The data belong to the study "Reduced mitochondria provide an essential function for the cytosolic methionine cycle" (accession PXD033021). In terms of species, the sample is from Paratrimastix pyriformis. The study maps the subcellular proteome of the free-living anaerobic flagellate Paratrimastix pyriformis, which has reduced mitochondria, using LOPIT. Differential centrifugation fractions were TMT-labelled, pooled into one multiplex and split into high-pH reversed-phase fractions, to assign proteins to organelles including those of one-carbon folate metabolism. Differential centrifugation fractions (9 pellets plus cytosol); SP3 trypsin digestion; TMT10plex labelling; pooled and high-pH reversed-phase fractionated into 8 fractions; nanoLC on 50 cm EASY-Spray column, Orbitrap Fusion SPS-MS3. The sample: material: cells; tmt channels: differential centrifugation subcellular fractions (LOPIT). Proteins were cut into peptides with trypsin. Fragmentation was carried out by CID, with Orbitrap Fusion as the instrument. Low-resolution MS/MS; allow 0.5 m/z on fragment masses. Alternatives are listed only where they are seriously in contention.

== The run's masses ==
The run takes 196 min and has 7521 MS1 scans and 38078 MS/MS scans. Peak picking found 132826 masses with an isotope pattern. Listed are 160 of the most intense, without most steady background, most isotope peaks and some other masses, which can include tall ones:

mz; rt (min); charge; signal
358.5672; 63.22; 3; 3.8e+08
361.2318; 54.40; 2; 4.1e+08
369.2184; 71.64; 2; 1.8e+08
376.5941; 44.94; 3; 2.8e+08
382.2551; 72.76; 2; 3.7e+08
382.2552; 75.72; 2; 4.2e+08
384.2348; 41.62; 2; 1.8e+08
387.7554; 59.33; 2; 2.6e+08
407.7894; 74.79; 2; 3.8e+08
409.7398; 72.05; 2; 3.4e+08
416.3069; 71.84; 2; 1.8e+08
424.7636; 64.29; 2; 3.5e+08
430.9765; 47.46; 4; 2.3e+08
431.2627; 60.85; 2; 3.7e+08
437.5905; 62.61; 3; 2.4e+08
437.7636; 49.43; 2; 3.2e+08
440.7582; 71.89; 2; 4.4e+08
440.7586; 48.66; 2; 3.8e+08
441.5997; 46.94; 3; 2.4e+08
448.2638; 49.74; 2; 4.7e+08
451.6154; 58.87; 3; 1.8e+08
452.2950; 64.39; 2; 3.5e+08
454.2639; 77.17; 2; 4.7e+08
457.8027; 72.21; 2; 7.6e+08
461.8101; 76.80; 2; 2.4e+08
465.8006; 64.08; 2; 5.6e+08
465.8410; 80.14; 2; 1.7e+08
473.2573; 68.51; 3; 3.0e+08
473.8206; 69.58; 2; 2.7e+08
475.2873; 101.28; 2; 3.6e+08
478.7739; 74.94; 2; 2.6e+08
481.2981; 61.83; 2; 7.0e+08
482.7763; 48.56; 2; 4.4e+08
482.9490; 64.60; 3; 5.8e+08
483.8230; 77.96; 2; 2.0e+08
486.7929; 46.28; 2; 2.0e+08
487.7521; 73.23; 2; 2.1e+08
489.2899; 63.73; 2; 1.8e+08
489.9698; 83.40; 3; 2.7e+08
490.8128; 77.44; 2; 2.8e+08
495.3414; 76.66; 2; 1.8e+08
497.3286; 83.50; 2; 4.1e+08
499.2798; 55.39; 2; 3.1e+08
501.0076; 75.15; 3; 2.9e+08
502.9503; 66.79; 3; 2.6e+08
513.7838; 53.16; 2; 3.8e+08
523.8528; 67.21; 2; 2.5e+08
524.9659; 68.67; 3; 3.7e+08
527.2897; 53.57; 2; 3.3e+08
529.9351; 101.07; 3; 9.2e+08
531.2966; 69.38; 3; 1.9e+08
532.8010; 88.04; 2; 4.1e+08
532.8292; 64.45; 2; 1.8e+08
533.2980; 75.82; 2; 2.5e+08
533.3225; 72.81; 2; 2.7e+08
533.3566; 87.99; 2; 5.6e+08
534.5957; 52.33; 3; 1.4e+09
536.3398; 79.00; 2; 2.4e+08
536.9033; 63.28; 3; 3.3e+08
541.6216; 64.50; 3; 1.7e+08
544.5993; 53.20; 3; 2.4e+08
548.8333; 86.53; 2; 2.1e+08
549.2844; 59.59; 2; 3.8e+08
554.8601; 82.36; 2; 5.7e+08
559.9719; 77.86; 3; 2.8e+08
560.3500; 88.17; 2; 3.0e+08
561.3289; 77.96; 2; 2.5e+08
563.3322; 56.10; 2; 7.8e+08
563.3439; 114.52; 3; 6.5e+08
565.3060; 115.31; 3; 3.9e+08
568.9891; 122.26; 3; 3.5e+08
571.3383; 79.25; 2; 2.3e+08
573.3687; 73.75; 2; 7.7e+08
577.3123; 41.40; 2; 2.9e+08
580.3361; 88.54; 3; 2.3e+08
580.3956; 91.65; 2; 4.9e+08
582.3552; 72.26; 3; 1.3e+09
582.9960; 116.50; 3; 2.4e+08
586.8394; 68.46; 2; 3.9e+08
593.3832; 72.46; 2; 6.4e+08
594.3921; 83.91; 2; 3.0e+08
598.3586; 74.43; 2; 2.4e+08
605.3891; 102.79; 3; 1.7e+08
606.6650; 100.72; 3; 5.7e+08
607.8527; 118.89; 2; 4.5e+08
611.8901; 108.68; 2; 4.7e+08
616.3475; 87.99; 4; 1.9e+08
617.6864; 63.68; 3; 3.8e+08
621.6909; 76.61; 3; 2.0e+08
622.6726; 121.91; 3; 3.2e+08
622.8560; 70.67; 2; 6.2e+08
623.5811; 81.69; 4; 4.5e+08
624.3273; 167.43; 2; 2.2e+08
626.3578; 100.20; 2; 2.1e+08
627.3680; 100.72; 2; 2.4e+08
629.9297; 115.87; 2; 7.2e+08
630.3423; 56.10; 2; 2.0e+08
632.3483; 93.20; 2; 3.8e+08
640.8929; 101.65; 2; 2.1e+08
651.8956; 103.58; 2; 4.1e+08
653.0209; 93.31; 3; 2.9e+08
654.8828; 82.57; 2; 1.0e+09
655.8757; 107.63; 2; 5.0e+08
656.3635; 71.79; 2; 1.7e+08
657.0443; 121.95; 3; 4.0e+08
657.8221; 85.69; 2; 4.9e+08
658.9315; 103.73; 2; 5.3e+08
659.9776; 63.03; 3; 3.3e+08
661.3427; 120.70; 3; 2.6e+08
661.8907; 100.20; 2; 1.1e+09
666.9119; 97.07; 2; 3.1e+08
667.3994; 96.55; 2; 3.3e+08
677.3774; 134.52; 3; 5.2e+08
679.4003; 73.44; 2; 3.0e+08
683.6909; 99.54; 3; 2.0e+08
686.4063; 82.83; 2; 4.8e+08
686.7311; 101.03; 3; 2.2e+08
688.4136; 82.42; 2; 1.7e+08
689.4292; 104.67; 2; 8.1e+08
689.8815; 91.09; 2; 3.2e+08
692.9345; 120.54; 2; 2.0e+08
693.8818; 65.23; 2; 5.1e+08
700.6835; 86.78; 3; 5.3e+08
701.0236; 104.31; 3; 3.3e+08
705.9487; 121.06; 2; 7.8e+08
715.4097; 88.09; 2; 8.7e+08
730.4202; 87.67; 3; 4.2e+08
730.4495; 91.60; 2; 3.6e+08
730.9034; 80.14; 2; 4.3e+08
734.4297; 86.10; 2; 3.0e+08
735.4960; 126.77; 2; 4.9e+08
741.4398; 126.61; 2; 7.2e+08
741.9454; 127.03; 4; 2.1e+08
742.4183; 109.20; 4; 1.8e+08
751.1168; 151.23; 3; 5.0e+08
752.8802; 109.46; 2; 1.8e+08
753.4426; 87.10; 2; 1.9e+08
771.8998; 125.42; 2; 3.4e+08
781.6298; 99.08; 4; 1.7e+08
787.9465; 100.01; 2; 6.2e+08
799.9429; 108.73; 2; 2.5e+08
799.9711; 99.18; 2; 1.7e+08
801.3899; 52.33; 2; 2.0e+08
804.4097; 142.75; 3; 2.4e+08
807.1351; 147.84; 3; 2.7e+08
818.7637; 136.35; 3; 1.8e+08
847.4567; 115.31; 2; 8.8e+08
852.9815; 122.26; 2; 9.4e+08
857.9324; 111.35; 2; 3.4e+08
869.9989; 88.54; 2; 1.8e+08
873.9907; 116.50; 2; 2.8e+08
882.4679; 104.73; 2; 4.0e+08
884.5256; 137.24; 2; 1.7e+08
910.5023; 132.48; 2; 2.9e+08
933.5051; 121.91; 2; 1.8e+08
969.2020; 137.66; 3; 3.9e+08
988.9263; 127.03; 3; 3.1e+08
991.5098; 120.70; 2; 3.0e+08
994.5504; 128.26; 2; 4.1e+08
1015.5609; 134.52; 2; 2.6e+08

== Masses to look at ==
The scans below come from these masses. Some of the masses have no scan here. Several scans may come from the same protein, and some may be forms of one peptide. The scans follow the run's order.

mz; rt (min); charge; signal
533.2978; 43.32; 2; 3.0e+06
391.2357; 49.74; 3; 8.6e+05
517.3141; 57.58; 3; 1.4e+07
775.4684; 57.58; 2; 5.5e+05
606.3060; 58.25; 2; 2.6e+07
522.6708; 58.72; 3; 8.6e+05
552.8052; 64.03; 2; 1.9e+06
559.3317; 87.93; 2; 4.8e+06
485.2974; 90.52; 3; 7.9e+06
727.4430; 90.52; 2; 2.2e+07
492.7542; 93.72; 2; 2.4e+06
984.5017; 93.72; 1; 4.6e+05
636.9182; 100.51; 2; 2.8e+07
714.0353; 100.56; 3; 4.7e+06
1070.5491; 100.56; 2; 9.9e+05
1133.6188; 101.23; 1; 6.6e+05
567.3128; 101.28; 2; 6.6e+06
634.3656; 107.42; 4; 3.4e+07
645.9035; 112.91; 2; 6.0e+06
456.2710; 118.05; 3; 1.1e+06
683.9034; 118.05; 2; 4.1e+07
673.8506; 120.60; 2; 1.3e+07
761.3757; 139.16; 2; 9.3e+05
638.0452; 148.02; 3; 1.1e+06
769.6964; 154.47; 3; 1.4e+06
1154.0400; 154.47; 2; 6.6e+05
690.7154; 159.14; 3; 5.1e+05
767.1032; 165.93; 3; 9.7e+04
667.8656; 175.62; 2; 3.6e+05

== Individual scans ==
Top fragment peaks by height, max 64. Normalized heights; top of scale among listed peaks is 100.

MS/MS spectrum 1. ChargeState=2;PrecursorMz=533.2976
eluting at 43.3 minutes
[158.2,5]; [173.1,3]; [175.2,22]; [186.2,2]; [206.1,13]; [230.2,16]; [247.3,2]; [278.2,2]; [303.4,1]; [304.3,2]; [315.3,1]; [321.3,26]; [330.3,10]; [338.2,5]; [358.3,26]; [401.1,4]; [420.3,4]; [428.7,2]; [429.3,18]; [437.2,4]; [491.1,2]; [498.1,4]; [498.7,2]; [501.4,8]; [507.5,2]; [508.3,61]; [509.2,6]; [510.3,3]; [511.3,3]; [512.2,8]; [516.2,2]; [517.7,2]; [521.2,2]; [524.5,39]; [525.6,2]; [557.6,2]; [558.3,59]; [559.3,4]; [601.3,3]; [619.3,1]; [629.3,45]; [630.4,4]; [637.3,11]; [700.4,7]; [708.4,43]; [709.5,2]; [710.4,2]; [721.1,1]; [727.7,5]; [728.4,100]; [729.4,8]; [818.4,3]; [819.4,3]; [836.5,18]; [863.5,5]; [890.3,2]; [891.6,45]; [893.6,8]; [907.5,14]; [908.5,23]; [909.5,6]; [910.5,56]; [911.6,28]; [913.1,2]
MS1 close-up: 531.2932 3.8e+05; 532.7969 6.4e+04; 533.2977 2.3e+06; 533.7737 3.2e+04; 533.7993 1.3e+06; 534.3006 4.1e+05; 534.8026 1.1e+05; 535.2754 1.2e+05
Best hit: [TMT6plex]-EQAAVYR
Reliability: 40%
Not ruled out: [TMT6plex]-QEAAVYR (confidence 10%)
The peaks leave doubt about the order of one residue pair.
Assignments for the leading candidate:
y1-NH3	158.2
y1	175.2
y2-NH3	321.3
y2	338.2
y3-NH3	420.3
y3	437.2
y4	508.3
y4 isotope	509.2
parent-H2O++	524.5
b3	558.3
b3 isotope	559.3
b4	629.3
b4 isotope	630.4
a5	700.4
b5-H2O	710.4
b5	728.4
b5 isotope	729.4
a6	863.5
b6	891.6

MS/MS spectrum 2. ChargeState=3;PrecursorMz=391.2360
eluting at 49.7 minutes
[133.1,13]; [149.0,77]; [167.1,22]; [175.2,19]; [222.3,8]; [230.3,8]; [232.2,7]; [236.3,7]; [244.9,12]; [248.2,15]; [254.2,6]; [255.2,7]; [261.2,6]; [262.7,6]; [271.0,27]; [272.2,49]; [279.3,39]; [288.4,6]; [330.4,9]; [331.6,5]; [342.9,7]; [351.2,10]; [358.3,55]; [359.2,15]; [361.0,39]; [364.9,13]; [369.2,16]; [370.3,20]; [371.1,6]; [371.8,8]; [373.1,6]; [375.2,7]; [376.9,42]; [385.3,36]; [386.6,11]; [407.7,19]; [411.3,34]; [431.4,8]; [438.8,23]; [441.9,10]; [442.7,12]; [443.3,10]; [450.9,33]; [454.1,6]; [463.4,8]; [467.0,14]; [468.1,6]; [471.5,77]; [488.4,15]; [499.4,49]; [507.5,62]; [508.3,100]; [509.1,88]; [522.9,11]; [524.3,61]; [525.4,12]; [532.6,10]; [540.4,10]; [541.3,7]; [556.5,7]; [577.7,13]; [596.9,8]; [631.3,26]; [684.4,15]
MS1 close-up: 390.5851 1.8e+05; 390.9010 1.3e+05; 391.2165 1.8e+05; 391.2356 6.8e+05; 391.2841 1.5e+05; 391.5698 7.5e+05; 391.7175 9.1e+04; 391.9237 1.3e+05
Best hit: [TMT6plex]-QLC[Carbamidomethyl]IRPR
Reliability: 75%
Assignments:
y1	175.2
y2-H2O	254.2
y2-NH3	255.2
y2	272.2
y5++	351.2
b1	358.3
b1 isotope	359.2
parent-H2O+++	385.3
y6++	407.7
b5-H2O++	441.9
a2	443.3
b5++	450.9
b2	471.5
b6++	499.4
b3	631.3
y5-NH3	684.4

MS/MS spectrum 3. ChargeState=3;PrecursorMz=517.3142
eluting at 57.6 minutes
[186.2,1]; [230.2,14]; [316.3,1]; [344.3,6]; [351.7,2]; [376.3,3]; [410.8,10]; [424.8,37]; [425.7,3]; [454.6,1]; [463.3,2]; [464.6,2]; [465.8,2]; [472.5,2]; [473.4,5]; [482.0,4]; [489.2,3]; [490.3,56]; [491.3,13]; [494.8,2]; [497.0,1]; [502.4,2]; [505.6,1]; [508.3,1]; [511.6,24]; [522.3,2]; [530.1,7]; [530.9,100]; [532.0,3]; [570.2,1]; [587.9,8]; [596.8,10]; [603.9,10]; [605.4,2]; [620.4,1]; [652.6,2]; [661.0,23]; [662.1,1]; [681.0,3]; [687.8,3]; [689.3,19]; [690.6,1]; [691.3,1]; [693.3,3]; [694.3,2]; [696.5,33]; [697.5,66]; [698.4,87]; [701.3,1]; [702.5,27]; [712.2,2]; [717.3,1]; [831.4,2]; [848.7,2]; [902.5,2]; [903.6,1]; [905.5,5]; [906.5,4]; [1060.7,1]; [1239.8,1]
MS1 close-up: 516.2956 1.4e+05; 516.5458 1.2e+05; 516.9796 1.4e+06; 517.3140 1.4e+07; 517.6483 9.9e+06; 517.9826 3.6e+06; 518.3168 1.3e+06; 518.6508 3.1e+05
Best hit: [TMT6plex]-NFK[TMT6plex]PDNK[TMT6plex]
Reliability: 99%
Assignments:
b1	344.3
y1	376.3
b3++	424.8
y2	490.3
parent-H2O+++	511.6
b6++	587.9
y6++	603.9
y4	702.5

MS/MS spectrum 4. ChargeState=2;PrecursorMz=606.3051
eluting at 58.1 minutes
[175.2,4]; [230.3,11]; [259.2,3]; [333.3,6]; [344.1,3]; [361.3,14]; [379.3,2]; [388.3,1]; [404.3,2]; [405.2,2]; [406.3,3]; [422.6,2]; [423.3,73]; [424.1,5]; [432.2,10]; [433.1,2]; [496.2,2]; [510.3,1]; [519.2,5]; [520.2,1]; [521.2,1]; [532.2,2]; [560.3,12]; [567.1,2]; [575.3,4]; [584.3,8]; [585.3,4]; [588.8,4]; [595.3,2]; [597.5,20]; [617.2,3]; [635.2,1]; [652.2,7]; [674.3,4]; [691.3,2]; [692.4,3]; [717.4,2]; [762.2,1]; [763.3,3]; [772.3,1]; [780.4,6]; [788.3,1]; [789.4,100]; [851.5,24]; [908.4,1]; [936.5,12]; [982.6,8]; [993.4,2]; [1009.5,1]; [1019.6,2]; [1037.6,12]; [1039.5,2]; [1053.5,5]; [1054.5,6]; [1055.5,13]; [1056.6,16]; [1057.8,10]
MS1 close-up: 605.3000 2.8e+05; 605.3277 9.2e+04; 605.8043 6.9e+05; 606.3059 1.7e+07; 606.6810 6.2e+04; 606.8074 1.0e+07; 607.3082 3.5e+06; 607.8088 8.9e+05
Best hit: [TMT6plex]-MAQGGDFTR
Reliability: 99%
Assignments:
y1	175.2
y2-NH3	259.2
a1	333.3
b1	361.3
a2	404.3
y3-NH3	406.3
y3	423.3
y3 isotope	424.1
b2	432.2
b2 isotope	433.1
b3	560.3
y5	595.3
parent-H2O++	597.5
b4	617.2
y6	652.2
b5	674.3
y7	780.4
b6	789.4
y8	851.5
b7	936.5
b8	1037.6

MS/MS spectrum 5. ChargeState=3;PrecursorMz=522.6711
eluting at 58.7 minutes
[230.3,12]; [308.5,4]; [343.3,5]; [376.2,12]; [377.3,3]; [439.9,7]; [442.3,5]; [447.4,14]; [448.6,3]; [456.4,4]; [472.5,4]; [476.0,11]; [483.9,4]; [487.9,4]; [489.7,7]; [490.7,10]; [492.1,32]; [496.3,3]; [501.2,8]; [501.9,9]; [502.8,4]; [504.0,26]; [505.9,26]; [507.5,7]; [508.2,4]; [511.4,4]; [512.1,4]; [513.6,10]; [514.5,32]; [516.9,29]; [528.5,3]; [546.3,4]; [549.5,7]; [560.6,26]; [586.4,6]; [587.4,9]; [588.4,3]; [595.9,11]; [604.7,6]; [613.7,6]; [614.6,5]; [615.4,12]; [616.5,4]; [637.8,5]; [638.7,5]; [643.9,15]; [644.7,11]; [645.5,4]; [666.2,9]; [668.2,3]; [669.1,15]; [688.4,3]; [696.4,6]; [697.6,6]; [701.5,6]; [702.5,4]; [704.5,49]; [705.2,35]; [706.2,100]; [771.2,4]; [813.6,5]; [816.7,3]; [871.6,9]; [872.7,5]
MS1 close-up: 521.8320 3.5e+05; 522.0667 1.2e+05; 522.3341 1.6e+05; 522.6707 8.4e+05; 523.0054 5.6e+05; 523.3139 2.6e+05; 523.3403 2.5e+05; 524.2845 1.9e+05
Best hit: [TMT6plex]-YK[TMT6plex]QQLAK[TMT6plex]
Reliability: 90%
Assignments:
y1	376.2
y1 isotope	377.3
y2	447.4
b4++	504.0
parent-H2O+++	516.9
b5++ or y3	560.6
b6++	595.9
y4	688.4

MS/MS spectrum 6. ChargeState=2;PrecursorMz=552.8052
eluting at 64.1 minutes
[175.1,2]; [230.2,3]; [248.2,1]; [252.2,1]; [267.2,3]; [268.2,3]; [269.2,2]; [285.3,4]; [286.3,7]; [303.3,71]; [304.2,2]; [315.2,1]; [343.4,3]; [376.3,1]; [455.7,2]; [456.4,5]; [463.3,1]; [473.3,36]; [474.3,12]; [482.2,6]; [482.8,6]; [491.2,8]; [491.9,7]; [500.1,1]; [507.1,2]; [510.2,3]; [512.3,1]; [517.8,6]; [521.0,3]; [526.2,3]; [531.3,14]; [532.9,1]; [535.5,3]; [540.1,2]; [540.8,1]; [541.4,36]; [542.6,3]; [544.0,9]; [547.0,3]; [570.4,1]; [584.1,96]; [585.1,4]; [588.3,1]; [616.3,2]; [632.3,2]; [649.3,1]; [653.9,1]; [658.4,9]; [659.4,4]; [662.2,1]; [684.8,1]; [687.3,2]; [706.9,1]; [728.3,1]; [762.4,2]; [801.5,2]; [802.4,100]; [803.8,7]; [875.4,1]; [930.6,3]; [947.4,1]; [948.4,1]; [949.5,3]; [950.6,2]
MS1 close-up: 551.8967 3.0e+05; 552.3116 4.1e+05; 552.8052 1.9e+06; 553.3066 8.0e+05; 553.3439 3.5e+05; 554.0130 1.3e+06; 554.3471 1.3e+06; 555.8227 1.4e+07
Best hit: [TMT6plex]-LLC[Carbamidomethyl]ADQR
Reliability: 80%
Assignments:
y2-H2O	285.3
y2-NH3	286.3
y2	303.3
b1	343.4
b2	456.4
parent-H2O++	544.0
b3	616.3
b4	687.3
y6	762.4
b5	802.4
b6	930.6

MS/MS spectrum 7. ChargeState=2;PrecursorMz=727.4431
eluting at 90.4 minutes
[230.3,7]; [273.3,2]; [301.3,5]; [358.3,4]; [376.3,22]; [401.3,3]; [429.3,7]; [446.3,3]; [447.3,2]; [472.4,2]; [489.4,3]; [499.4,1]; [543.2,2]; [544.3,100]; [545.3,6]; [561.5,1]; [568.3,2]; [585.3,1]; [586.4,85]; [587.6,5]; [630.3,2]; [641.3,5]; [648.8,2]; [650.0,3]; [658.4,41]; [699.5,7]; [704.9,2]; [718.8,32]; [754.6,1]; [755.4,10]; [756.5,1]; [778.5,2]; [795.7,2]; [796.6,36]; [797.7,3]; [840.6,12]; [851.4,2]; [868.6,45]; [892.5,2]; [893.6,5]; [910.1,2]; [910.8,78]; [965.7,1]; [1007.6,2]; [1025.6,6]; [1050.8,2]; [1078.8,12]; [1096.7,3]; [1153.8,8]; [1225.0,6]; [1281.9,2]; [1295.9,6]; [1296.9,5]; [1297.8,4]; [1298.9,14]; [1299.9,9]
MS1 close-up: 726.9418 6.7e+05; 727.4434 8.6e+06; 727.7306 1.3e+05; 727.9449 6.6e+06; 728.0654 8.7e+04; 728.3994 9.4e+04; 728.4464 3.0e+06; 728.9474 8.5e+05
Best hit: [TMT6plex]-AGADNPLPLK[TMT6plex]
Reliability: 99%
Assignments:
a1	273.3
b1	301.3
y1	376.3
a3	401.3
b3	429.3
y2-NH3	472.4
y2	489.4
b4	544.3
b4 isotope	545.3
y3	586.4
b5-NH3	641.3
b5	658.4
y4	699.5
parent-H2O++	718.8
b6	755.4
b6 isotope	756.5
y5	796.6
y5 isotope	797.7
a7	840.6
b7-NH3	851.4
b7	868.6
y6-NH3	893.6
y6	910.8
y7-H2O	1007.6
y7	1025.6
b9 or y8-H2O	1078.8
y8	1096.7
y9	1153.8

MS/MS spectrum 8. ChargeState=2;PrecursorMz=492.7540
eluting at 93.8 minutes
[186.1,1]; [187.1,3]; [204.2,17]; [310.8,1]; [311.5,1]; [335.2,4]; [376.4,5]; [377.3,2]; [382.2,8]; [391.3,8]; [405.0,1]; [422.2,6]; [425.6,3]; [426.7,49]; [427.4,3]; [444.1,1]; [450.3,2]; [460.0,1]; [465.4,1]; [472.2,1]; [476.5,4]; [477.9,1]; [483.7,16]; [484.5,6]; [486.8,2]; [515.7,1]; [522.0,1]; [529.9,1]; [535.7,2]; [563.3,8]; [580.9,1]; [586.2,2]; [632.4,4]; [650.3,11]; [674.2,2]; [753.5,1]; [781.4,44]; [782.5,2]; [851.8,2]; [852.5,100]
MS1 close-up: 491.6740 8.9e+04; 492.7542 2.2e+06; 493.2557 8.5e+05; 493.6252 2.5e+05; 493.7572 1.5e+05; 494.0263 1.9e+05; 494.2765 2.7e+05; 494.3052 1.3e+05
Best hit: [TMT6plex]-GYLSMAN
Reliability: 99%
Assignments:
y2-NH3	187.1
y2	204.2
y3	335.2
b2	450.3
parent-H2O++	483.7
b3	563.3
b4-H2O	632.4
b4	650.3
b5	781.4
b5 isotope	782.5
b6	852.5

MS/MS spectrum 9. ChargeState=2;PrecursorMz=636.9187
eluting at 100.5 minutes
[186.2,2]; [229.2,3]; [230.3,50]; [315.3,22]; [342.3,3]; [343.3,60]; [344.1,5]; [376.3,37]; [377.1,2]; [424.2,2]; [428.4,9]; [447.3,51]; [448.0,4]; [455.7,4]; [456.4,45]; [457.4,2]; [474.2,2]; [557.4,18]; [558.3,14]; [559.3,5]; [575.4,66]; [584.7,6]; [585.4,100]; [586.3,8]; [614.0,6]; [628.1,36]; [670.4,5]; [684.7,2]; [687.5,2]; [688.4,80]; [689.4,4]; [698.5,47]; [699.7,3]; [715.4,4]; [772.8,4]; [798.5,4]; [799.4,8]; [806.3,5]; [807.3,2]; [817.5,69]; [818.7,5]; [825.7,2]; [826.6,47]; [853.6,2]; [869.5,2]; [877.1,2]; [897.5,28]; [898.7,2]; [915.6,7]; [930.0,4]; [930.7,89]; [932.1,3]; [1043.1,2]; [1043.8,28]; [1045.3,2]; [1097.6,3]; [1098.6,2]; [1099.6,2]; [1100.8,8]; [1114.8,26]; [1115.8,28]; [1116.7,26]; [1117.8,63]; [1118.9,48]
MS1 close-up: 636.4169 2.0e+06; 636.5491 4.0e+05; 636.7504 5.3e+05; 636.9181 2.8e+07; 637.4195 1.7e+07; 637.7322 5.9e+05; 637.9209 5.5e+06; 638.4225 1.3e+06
Best hit: [TMT6plex]-LLEIQAK[TMT6plex]
Reliability: 80%
Not ruled out: [TMT6plex]-ILELQAK[TMT6plex] (confidence 15%)
The I/L forms fit the peaks equally well.
Assignments for the leading candidate:
a1	315.3
b1	343.3
y1	376.3
y1 isotope	377.1
a2	428.4
y2	447.3
b2	456.4
b2 isotope	457.4
a3 or y3-H2O	557.4
y3	575.4
b3	585.4
b3 isotope	586.3
parent-H2O++	628.1
y4	688.4
y4 isotope	689.4
b4	698.5
a5	798.5
y5-H2O	799.4
y5	817.5
b5	826.6
a6	869.5
b6	897.5
y6	930.7

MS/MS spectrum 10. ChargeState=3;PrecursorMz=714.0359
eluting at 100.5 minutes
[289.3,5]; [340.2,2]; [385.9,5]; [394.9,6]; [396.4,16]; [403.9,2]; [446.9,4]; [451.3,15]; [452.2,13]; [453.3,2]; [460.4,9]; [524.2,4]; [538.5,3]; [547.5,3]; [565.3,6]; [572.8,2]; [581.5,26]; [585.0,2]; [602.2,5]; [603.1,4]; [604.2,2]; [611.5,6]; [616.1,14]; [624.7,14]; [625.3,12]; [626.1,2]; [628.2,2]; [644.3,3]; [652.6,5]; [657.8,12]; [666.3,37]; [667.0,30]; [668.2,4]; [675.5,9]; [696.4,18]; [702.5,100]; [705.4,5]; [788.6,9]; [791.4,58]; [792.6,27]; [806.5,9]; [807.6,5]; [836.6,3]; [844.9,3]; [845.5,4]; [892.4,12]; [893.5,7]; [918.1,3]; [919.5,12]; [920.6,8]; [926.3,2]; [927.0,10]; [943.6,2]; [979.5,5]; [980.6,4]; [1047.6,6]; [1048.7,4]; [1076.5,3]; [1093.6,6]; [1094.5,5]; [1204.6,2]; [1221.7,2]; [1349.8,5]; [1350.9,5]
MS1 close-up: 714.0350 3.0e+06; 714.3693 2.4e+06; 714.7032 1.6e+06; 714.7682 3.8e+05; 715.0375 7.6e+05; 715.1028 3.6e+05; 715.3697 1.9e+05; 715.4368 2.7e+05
Best hit: [TMT6plex]-TLC[Carbamidomethyl]TTLQNSTPELYNR
Reliability: 99%
Assignments:
y2	289.3
y6++	396.4
y3	452.2
y3 isotope	453.3
b6++	460.4
y4	565.3
b8++	581.5
y10++	611.5
b9++	624.7
b10-H2O++	666.3
b10++	675.5
b4	705.4
b12++	788.6
y6	791.4
y6 isotope	792.6
b5	806.5
b5 isotope	807.6
b13++	844.9
y7	892.4
y7 isotope	893.5
b6	919.5
b6 isotope	920.6
y8	979.5
y8 isotope	980.6
b7	1047.6
b7 isotope	1048.7
y9-NH3	1076.5
y9	1093.6
y9 isotope	1094.5
b10	1349.8
b10 isotope	1350.9

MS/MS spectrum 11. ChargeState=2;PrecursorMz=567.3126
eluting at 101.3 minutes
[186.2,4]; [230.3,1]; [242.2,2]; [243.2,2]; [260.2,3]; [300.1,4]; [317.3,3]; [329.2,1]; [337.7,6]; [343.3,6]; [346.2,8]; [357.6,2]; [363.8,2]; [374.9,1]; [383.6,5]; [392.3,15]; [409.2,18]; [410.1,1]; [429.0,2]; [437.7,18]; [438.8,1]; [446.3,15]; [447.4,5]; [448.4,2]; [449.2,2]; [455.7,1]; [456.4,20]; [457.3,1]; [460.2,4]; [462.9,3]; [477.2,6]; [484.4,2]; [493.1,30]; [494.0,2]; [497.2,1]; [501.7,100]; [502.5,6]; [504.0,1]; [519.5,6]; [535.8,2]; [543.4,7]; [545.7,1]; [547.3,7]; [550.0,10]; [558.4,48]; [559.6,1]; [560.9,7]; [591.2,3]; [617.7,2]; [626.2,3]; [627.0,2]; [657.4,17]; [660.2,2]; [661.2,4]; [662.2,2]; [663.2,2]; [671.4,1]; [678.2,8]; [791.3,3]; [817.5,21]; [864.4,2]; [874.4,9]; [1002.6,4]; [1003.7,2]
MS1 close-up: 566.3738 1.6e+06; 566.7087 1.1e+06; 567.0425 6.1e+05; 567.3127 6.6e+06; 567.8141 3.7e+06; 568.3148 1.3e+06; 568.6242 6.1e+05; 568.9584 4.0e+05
Best hit: [TMT6plex]-IISNC[Carbamidomethyl]GQL
Reliability: 99%
Assignments:
y2	260.2
y3-NH3	300.1
b1	343.3
b2	456.4
b2 isotope	457.3
y4-NH3	460.2
y4	477.2
b3	543.4
parent-H2O++	558.4
y5	591.2
b4	657.4
y6-NH3	661.2
y6-NH3 isotope	662.2
y7	791.3
b5	817.5
b6	874.4
b7	1002.6
b7 isotope	1003.7

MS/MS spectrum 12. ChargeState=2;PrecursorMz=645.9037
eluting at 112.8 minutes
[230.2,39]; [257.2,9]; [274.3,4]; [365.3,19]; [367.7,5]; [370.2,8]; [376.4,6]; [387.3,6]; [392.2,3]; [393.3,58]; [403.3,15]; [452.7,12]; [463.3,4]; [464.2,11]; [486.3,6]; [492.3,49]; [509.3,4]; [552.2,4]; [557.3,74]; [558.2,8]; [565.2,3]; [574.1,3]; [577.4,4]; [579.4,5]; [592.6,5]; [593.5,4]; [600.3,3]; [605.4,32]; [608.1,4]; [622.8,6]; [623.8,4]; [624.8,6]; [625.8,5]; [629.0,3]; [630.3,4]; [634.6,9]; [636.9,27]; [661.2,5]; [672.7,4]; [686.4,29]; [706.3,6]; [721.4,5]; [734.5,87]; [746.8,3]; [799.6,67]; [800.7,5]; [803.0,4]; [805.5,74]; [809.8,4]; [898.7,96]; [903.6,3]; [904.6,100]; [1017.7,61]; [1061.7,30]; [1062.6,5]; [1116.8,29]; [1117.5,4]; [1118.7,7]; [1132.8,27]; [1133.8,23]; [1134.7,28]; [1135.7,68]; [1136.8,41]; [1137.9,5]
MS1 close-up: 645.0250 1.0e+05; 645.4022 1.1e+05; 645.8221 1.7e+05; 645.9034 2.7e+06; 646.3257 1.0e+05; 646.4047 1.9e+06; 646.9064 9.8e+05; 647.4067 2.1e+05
Best hit: [TMT6plex]-YVIEAVIVR
Reliability: 99%
Assignments:
y2-NH3	257.2
y2	274.3
a1	365.3
y3-NH3	370.2
y3	387.3
b1	393.3
a2	464.2
y4	486.3
b2	492.3
y5	557.3
y5 isotope	558.2
a3	577.4
b3	605.4
parent-H2O++	636.9
y6	686.4
b4	734.5
y7	799.6
y7 isotope	800.7
b5	805.5
y8	898.7
b6	904.6
b7	1017.7
b8	1116.8

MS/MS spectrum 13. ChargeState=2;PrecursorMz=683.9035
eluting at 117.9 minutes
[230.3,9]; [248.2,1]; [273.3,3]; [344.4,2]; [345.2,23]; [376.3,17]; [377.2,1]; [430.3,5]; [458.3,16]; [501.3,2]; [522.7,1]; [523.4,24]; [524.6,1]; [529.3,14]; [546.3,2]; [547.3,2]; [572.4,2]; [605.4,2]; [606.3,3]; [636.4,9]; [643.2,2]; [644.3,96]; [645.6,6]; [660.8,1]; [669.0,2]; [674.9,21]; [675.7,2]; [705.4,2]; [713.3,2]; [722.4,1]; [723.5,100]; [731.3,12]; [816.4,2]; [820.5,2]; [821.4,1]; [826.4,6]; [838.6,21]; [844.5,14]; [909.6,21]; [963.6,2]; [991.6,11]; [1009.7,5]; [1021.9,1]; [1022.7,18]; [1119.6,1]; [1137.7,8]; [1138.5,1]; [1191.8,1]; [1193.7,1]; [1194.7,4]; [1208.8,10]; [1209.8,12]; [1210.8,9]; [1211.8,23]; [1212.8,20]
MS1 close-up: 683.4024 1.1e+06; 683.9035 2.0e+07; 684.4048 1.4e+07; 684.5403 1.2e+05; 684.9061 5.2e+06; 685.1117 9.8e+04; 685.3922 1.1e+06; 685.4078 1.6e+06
Best hit: [TMT6plex]-DLADSLFK[TMT6plex]
Reliability: 99%
Assignments:
b1	345.2
y1	376.3
y1 isotope	377.2
a2	430.3
b2	458.3
y2	523.4
b3	529.3
y3	636.4
b4	644.3
parent-H2O++	674.9
y4	723.5
b5	731.3
a6	816.4
b6-H2O	826.4
y5	838.6
b6	844.5
y6	909.6
a7	963.6
b7	991.6
y7	1022.7

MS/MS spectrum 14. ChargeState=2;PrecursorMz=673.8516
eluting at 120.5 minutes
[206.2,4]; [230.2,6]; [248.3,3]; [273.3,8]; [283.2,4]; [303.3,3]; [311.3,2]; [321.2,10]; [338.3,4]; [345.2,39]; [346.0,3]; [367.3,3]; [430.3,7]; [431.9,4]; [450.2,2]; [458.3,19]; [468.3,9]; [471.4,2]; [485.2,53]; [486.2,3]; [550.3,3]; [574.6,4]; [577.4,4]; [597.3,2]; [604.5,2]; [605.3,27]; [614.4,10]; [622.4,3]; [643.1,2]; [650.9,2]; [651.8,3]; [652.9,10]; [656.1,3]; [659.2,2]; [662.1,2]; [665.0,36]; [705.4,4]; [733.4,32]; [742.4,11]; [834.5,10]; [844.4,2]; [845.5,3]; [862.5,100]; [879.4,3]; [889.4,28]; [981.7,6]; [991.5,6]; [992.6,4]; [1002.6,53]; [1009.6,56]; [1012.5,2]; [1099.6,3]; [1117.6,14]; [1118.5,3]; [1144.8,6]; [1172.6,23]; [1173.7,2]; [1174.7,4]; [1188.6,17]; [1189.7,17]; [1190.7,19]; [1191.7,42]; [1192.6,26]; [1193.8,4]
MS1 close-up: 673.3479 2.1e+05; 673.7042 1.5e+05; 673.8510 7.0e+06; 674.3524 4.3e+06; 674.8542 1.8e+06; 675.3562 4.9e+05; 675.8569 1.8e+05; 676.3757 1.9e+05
Best hit: [TMT6plex]-DLFQEFYR
Reliability: 99%
Assignments:
y2-NH3	321.2
y2	338.3
b1	345.2
a2	430.3
b2	458.3
y3-NH3	468.3
y3	485.2
y3 isotope	486.2
a3	577.4
y4-NH3	597.3
b3	605.3
y4	614.4
parent-H2O++	665.0
a4	705.4
b4	733.4
y5	742.4
a5	834.5
b5-NH3	845.5
b5	862.5
y6	889.4
b6-H2O	991.5
y7	1002.6
b6	1009.6
b7	1172.6
b7 isotope	1173.7

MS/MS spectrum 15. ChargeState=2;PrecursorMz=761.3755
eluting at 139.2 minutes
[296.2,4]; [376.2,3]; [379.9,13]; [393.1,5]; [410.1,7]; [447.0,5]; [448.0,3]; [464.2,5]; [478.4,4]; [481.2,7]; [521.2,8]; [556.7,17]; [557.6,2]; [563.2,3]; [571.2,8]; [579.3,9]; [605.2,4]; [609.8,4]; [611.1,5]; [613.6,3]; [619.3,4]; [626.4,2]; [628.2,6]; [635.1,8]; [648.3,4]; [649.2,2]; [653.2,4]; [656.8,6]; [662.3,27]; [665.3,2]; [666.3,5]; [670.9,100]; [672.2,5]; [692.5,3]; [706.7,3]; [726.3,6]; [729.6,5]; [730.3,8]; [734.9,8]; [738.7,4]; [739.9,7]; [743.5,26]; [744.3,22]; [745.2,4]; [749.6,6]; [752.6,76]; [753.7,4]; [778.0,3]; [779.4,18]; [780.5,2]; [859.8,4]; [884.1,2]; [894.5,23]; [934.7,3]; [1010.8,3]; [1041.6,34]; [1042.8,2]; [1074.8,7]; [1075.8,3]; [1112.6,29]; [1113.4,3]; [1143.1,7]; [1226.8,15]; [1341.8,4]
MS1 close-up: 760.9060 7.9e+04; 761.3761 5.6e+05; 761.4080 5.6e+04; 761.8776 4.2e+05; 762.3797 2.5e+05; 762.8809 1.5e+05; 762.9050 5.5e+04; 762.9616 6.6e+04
Best hit: [TMT6plex]-TFTSLDFANNY
Reliability: 99%
Assignments:
y2	296.2
y3-NH3	393.1
y3	410.1
y4-NH3	464.2
b2	478.4
y4	481.2
b3	579.3
y5	628.2
b4-H2O	648.3
b4-H2O isotope	649.2
b4	666.3
y6-NH3	726.3
y6	743.5
parent-H2O++	752.6
b5	779.4
b5 isotope	780.5
b6	894.5
b7	1041.6
b8	1112.6
b8 isotope	1113.4

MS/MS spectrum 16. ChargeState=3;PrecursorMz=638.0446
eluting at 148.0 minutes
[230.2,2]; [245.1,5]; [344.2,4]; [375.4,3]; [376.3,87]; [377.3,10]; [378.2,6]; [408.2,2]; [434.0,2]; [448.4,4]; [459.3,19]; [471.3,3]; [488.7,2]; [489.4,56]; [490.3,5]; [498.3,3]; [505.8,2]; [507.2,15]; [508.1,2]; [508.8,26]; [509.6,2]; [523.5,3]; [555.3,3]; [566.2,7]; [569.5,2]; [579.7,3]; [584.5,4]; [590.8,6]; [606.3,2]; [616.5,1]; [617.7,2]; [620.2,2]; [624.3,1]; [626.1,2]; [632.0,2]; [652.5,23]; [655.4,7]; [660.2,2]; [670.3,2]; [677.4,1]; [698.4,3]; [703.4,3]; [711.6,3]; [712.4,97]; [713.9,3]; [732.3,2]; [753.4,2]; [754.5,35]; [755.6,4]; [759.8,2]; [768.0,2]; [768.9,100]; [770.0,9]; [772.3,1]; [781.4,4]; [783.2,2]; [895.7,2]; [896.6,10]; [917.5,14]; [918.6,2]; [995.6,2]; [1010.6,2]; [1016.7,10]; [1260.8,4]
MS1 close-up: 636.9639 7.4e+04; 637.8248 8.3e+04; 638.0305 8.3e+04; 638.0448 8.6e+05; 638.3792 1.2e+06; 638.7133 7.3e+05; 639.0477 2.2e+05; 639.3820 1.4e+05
Best hit: [TMT6plex]-QLIAVYVDEYLK[TMT6plex]
Reliability: 99%
Assignments:
y1	376.3
y1 isotope	377.3
b6++	459.3
b2	471.3
y2	489.4
y2 isotope	490.3
y6++	498.3
b7++	508.8
y7++	579.7
b3	584.5
y3	652.5
b4	655.4
b10-H2O++	703.4
b10++	712.4
b5	754.5
b5 isotope	755.6
b11++	768.9
y4	781.4
y5	896.6
b6	917.5
b6 isotope	918.6
y6	995.6
b7	1016.7
b9	1260.8

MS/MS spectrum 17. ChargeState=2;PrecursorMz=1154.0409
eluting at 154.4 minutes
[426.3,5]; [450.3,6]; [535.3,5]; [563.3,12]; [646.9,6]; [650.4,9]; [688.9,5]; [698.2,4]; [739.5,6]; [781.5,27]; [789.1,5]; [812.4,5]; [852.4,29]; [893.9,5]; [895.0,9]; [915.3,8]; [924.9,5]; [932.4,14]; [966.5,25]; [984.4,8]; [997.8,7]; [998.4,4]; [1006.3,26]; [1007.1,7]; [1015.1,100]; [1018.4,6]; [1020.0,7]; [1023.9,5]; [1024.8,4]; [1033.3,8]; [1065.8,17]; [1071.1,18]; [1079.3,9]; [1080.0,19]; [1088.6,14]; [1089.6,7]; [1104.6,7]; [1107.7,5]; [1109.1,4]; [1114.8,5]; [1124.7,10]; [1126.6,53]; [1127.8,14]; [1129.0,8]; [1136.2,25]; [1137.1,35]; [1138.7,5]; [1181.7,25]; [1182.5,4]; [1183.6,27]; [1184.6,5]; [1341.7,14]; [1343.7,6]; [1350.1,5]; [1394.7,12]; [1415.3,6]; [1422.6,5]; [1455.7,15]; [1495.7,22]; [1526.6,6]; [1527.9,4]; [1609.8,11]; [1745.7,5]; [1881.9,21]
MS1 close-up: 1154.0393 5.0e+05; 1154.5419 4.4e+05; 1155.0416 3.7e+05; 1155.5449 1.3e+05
Against scan 8, the neutral mass is about 1322.57 Da heavier. Shared peaks include scan 8's b2, b3, b4, b5 and b6. Moved by the same mass: scan 8's y2 to 1526.6 (y14 here).
Best hit: [TMT6plex]-GYLSMANC[Carbamidomethyl]GPNTNGSQFFL
Reliability: 99%
Assignments:
y3	426.3
b2	450.3
a3	535.3
b3	563.3
b4	650.4
b5	781.5
y7	812.4
b6	852.4
b7	966.5
y10-NH3	1107.7
y10	1124.7
b8	1126.6
b8 isotope	1127.8
y11	1181.7
y11 isotope	1182.5
b9	1183.6
b9 isotope	1184.6
y12	1341.7
b11	1394.7
y13	1455.7
b12	1495.7
y14	1526.6
b13	1609.8
b16	1881.9

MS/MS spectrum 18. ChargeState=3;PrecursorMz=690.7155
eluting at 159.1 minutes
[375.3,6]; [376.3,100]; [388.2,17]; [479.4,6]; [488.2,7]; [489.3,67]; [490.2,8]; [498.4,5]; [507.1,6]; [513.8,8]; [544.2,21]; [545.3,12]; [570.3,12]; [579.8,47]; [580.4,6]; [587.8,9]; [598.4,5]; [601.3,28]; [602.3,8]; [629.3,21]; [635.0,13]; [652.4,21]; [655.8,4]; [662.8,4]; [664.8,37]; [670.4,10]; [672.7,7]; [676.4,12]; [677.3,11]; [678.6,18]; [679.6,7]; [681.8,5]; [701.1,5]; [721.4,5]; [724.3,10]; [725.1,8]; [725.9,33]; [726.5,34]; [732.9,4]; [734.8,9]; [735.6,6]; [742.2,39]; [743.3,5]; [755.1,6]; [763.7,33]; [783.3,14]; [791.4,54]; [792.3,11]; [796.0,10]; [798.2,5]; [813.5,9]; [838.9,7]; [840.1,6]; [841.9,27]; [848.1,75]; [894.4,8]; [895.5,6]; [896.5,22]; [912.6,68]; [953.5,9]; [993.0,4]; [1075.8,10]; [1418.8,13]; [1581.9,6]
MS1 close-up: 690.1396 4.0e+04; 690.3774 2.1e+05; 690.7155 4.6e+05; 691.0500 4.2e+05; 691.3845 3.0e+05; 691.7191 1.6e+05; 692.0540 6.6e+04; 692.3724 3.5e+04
Against scan 16, the neutral mass is about 158.01 Da heavier. The peaks in common include scan 16's y1, y2, y3, y5, y6++ and y7++. Shifted by that mass, divided by the ion's charge: scan 16's b3 to 742.2 (b7 here), b4 to 813.5 (b8 here), b5 to 912.6 (b9 here), b7++ to 587.8 (b11++ here), b9 to 1418.8 (b13 here).
Best hit: NTTAQLIAVYVDEYLK[TMT6plex]
Reliability: 99%
Assignments:
y1	376.3
b4	388.2
a5	488.2
y2	489.3
y2 isotope	490.2
y6++	498.4
y7++	579.8
b11++	587.8
a6	601.3
b6 or y8++	629.3
y3	652.4
y9++	664.8
y10++	721.4
b7-H2O	724.3
b7	742.2
b7 isotope	743.3
b14++	791.4
b8	813.5
b15-H2O++	838.9
y12++	841.9
b15++	848.1
b9-H2O	894.4
y5	896.5
b9	912.6
b13	1418.8
b14	1581.9

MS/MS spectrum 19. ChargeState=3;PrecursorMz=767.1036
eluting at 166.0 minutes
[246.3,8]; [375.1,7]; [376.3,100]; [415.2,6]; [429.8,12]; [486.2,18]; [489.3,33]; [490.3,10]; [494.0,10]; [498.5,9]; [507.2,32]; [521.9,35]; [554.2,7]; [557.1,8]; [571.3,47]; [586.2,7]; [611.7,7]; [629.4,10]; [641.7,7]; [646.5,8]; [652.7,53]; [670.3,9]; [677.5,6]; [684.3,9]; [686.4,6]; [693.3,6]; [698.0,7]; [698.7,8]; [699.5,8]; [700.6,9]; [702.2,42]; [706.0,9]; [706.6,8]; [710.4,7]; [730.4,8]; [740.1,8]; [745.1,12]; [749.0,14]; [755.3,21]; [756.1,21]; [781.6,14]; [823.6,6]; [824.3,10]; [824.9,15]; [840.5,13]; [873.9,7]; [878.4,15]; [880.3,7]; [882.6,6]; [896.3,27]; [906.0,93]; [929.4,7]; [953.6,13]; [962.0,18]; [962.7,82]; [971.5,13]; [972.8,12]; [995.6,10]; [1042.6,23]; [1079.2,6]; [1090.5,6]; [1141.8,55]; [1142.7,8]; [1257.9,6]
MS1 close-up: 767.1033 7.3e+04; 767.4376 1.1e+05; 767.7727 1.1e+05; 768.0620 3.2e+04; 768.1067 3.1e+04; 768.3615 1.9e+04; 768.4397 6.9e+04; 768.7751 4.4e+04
Compared with scan 18, this peptide measures about 229.16 Da heavier. The peaks in common include that scan's y1, y2, y5 and y6++. Moved by the same mass, divided by the ion's charge: that scan's b7 to 971.5, b8 to 1042.6, b9 to 1141.8, b11++ to 702.2, b14++ to 906.0.
Best hit: [TMT6plex]-NTTAQLIAVYVDEYLK[TMT6plex]
Reliability: 99%
Assignments:
y1	376.3
y2	489.3
y2 isotope	490.3
y6++	498.5
b8++	521.9
b9++	571.3
y8++	629.4
b10++	652.7
b11++	702.2
y4	781.6
b13++	824.9
b6-H2O	840.5
y5-H2O	878.4
y5	896.3
b14++	906.0
b7-H2O or b15-H2O++	953.6
b15++	962.7
b7	971.5
y6	995.6
b8	1042.6
b9	1141.8
b9 isotope	1142.7
y8	1257.9

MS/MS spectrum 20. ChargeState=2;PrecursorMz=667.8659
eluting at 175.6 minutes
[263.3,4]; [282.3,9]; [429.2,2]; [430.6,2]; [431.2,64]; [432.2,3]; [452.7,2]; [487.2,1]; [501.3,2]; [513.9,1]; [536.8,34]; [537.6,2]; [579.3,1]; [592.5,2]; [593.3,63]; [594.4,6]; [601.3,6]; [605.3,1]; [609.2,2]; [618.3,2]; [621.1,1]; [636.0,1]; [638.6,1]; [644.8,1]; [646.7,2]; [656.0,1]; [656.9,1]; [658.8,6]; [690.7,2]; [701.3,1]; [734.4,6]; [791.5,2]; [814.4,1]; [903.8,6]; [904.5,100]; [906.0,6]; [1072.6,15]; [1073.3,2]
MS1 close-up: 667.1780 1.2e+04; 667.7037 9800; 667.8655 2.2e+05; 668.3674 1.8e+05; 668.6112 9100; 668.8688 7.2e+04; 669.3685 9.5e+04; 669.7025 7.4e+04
Best hit: [TMT6plex]-FEDIGLPALM
Reliability: 99%
Assignments:
y2	263.3
y4	431.2
y4 isotope	432.2
a3	593.3
y6	601.3
parent-H2O++	658.8
b4	734.4
b5	791.5
b6	904.5
b8	1072.6

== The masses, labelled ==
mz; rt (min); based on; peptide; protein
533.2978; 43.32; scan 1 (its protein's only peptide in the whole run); [TMT6plex]-EQAAVYR (only a guess); Uncharacterized protein (A0ABQ8UMG0), if the peptide is right (rests on one peptide)
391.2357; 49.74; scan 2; [TMT6plex]-QLC[Carbamidomethyl]IRPR (uncertain); Peptidyl-prolyl cis-trans isomerase (A0ABQ8UZP7), if the peptide is right
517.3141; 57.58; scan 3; [TMT6plex]-NFK[TMT6plex]PDNK[TMT6plex]; Cullin 1 (A0ABQ8UQZ9)
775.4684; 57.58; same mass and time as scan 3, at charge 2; [TMT6plex]-NFK[TMT6plex]PDNK[TMT6plex]; Cullin 1 (A0ABQ8UQZ9)
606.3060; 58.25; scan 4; [TMT6plex]-MAQGGDFTR; Peptidyl-prolyl cis-trans isomerase (A0ABQ8UZP7)
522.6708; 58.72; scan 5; [TMT6plex]-YK[TMT6plex]QQLAK[TMT6plex]; Cullin 1 (A0ABQ8UQZ9)
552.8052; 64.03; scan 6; [TMT6plex]-LLC[Carbamidomethyl]ADQR (uncertain); Ubiquitin-like domain-containing protein (A0ABQ8UPV4), if the peptide is right
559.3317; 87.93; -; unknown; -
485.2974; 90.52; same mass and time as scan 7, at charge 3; [TMT6plex]-AGADNPLPLK[TMT6plex]; Cullin 1 (A0ABQ8UQZ9)
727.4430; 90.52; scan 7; [TMT6plex]-AGADNPLPLK[TMT6plex]; Cullin 1 (A0ABQ8UQZ9)
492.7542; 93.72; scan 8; [TMT6plex]-GYLSMAN; Peptidyl-prolyl cis-trans isomerase (A0ABQ8UZP7)
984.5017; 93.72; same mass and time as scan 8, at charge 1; [TMT6plex]-GYLSMAN; Peptidyl-prolyl cis-trans isomerase (A0ABQ8UZP7)
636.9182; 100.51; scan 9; [TMT6plex]-LLEIQAK[TMT6plex] (I or L uncertain); Cullin 1 (A0ABQ8UQZ9)
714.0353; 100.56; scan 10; [TMT6plex]-TLC[Carbamidomethyl]TTLQNSTPELYNR; Cullin 1 (A0ABQ8UQZ9)
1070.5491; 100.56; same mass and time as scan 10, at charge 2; [TMT6plex]-TLC[Carbamidomethyl]TTLQNSTPELYNR; Cullin 1 (A0ABQ8UQZ9)
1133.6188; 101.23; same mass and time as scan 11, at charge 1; [TMT6plex]-IISNC[Carbamidomethyl]GQL; Peptidyl-prolyl cis-trans isomerase (A0ABQ8UZP7)
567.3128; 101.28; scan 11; [TMT6plex]-IISNC[Carbamidomethyl]GQL; Peptidyl-prolyl cis-trans isomerase (A0ABQ8UZP7)
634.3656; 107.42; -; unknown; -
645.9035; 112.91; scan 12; [TMT6plex]-YVIEAVIVR; Cullin 1 (A0ABQ8UQZ9)
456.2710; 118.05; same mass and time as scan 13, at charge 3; [TMT6plex]-DLADSLFK[TMT6plex]; Cullin 1 (A0ABQ8UQZ9)
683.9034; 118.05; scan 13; [TMT6plex]-DLADSLFK[TMT6plex]; Cullin 1 (A0ABQ8UQZ9)
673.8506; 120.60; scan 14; [TMT6plex]-DLFQEFYR; Cullin 1 (A0ABQ8UQZ9)
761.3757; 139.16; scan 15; [TMT6plex]-TFTSLDFANNY; Cullin 1 (A0ABQ8UQZ9)
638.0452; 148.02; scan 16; [TMT6plex]-QLIAVYVDEYLK[TMT6plex]; Cullin 1 (A0ABQ8UQZ9)
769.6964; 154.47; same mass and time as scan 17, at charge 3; [TMT6plex]-GYLSMANC[Carbamidomethyl]GPNTNGSQFFL; Peptidyl-prolyl cis-trans isomerase (A0ABQ8UZP7)
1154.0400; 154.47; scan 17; [TMT6plex]-GYLSMANC[Carbamidomethyl]GPNTNGSQFFL; Peptidyl-prolyl cis-trans isomerase (A0ABQ8UZP7)
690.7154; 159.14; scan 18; NTTAQLIAVYVDEYLK[TMT6plex]; Cullin 1 (A0ABQ8UQZ9)
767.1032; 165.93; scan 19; [TMT6plex]-NTTAQLIAVYVDEYLK[TMT6plex]; Cullin 1 (A0ABQ8UQZ9)
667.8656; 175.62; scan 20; [TMT6plex]-FEDIGLPALM; Cullin 1 (A0ABQ8UQZ9)

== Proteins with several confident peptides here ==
- Scans 3, 5, 7, 9, 10, 12, 13, 14, 15, 16, 18, 19 and 20: 12 peptides of Cullin 1 (PAPYR_2292, A0ABQ8UQZ9). These scans cover residues 79-89, 94-116, 174-191, 390-396, 430-445, 474-481, 566-575, 724-732 and 755-761 of its 790 residues.
- Scans 4, 8, 11 and 17: 4 peptides of Peptidyl-prolyl cis-trans isomerase (PAPYR_35, A0ABQ8UZP7). These scans cover residues 63-71, 98-116 and 160-167 of its 167 residues. Scan 2 may belong here too.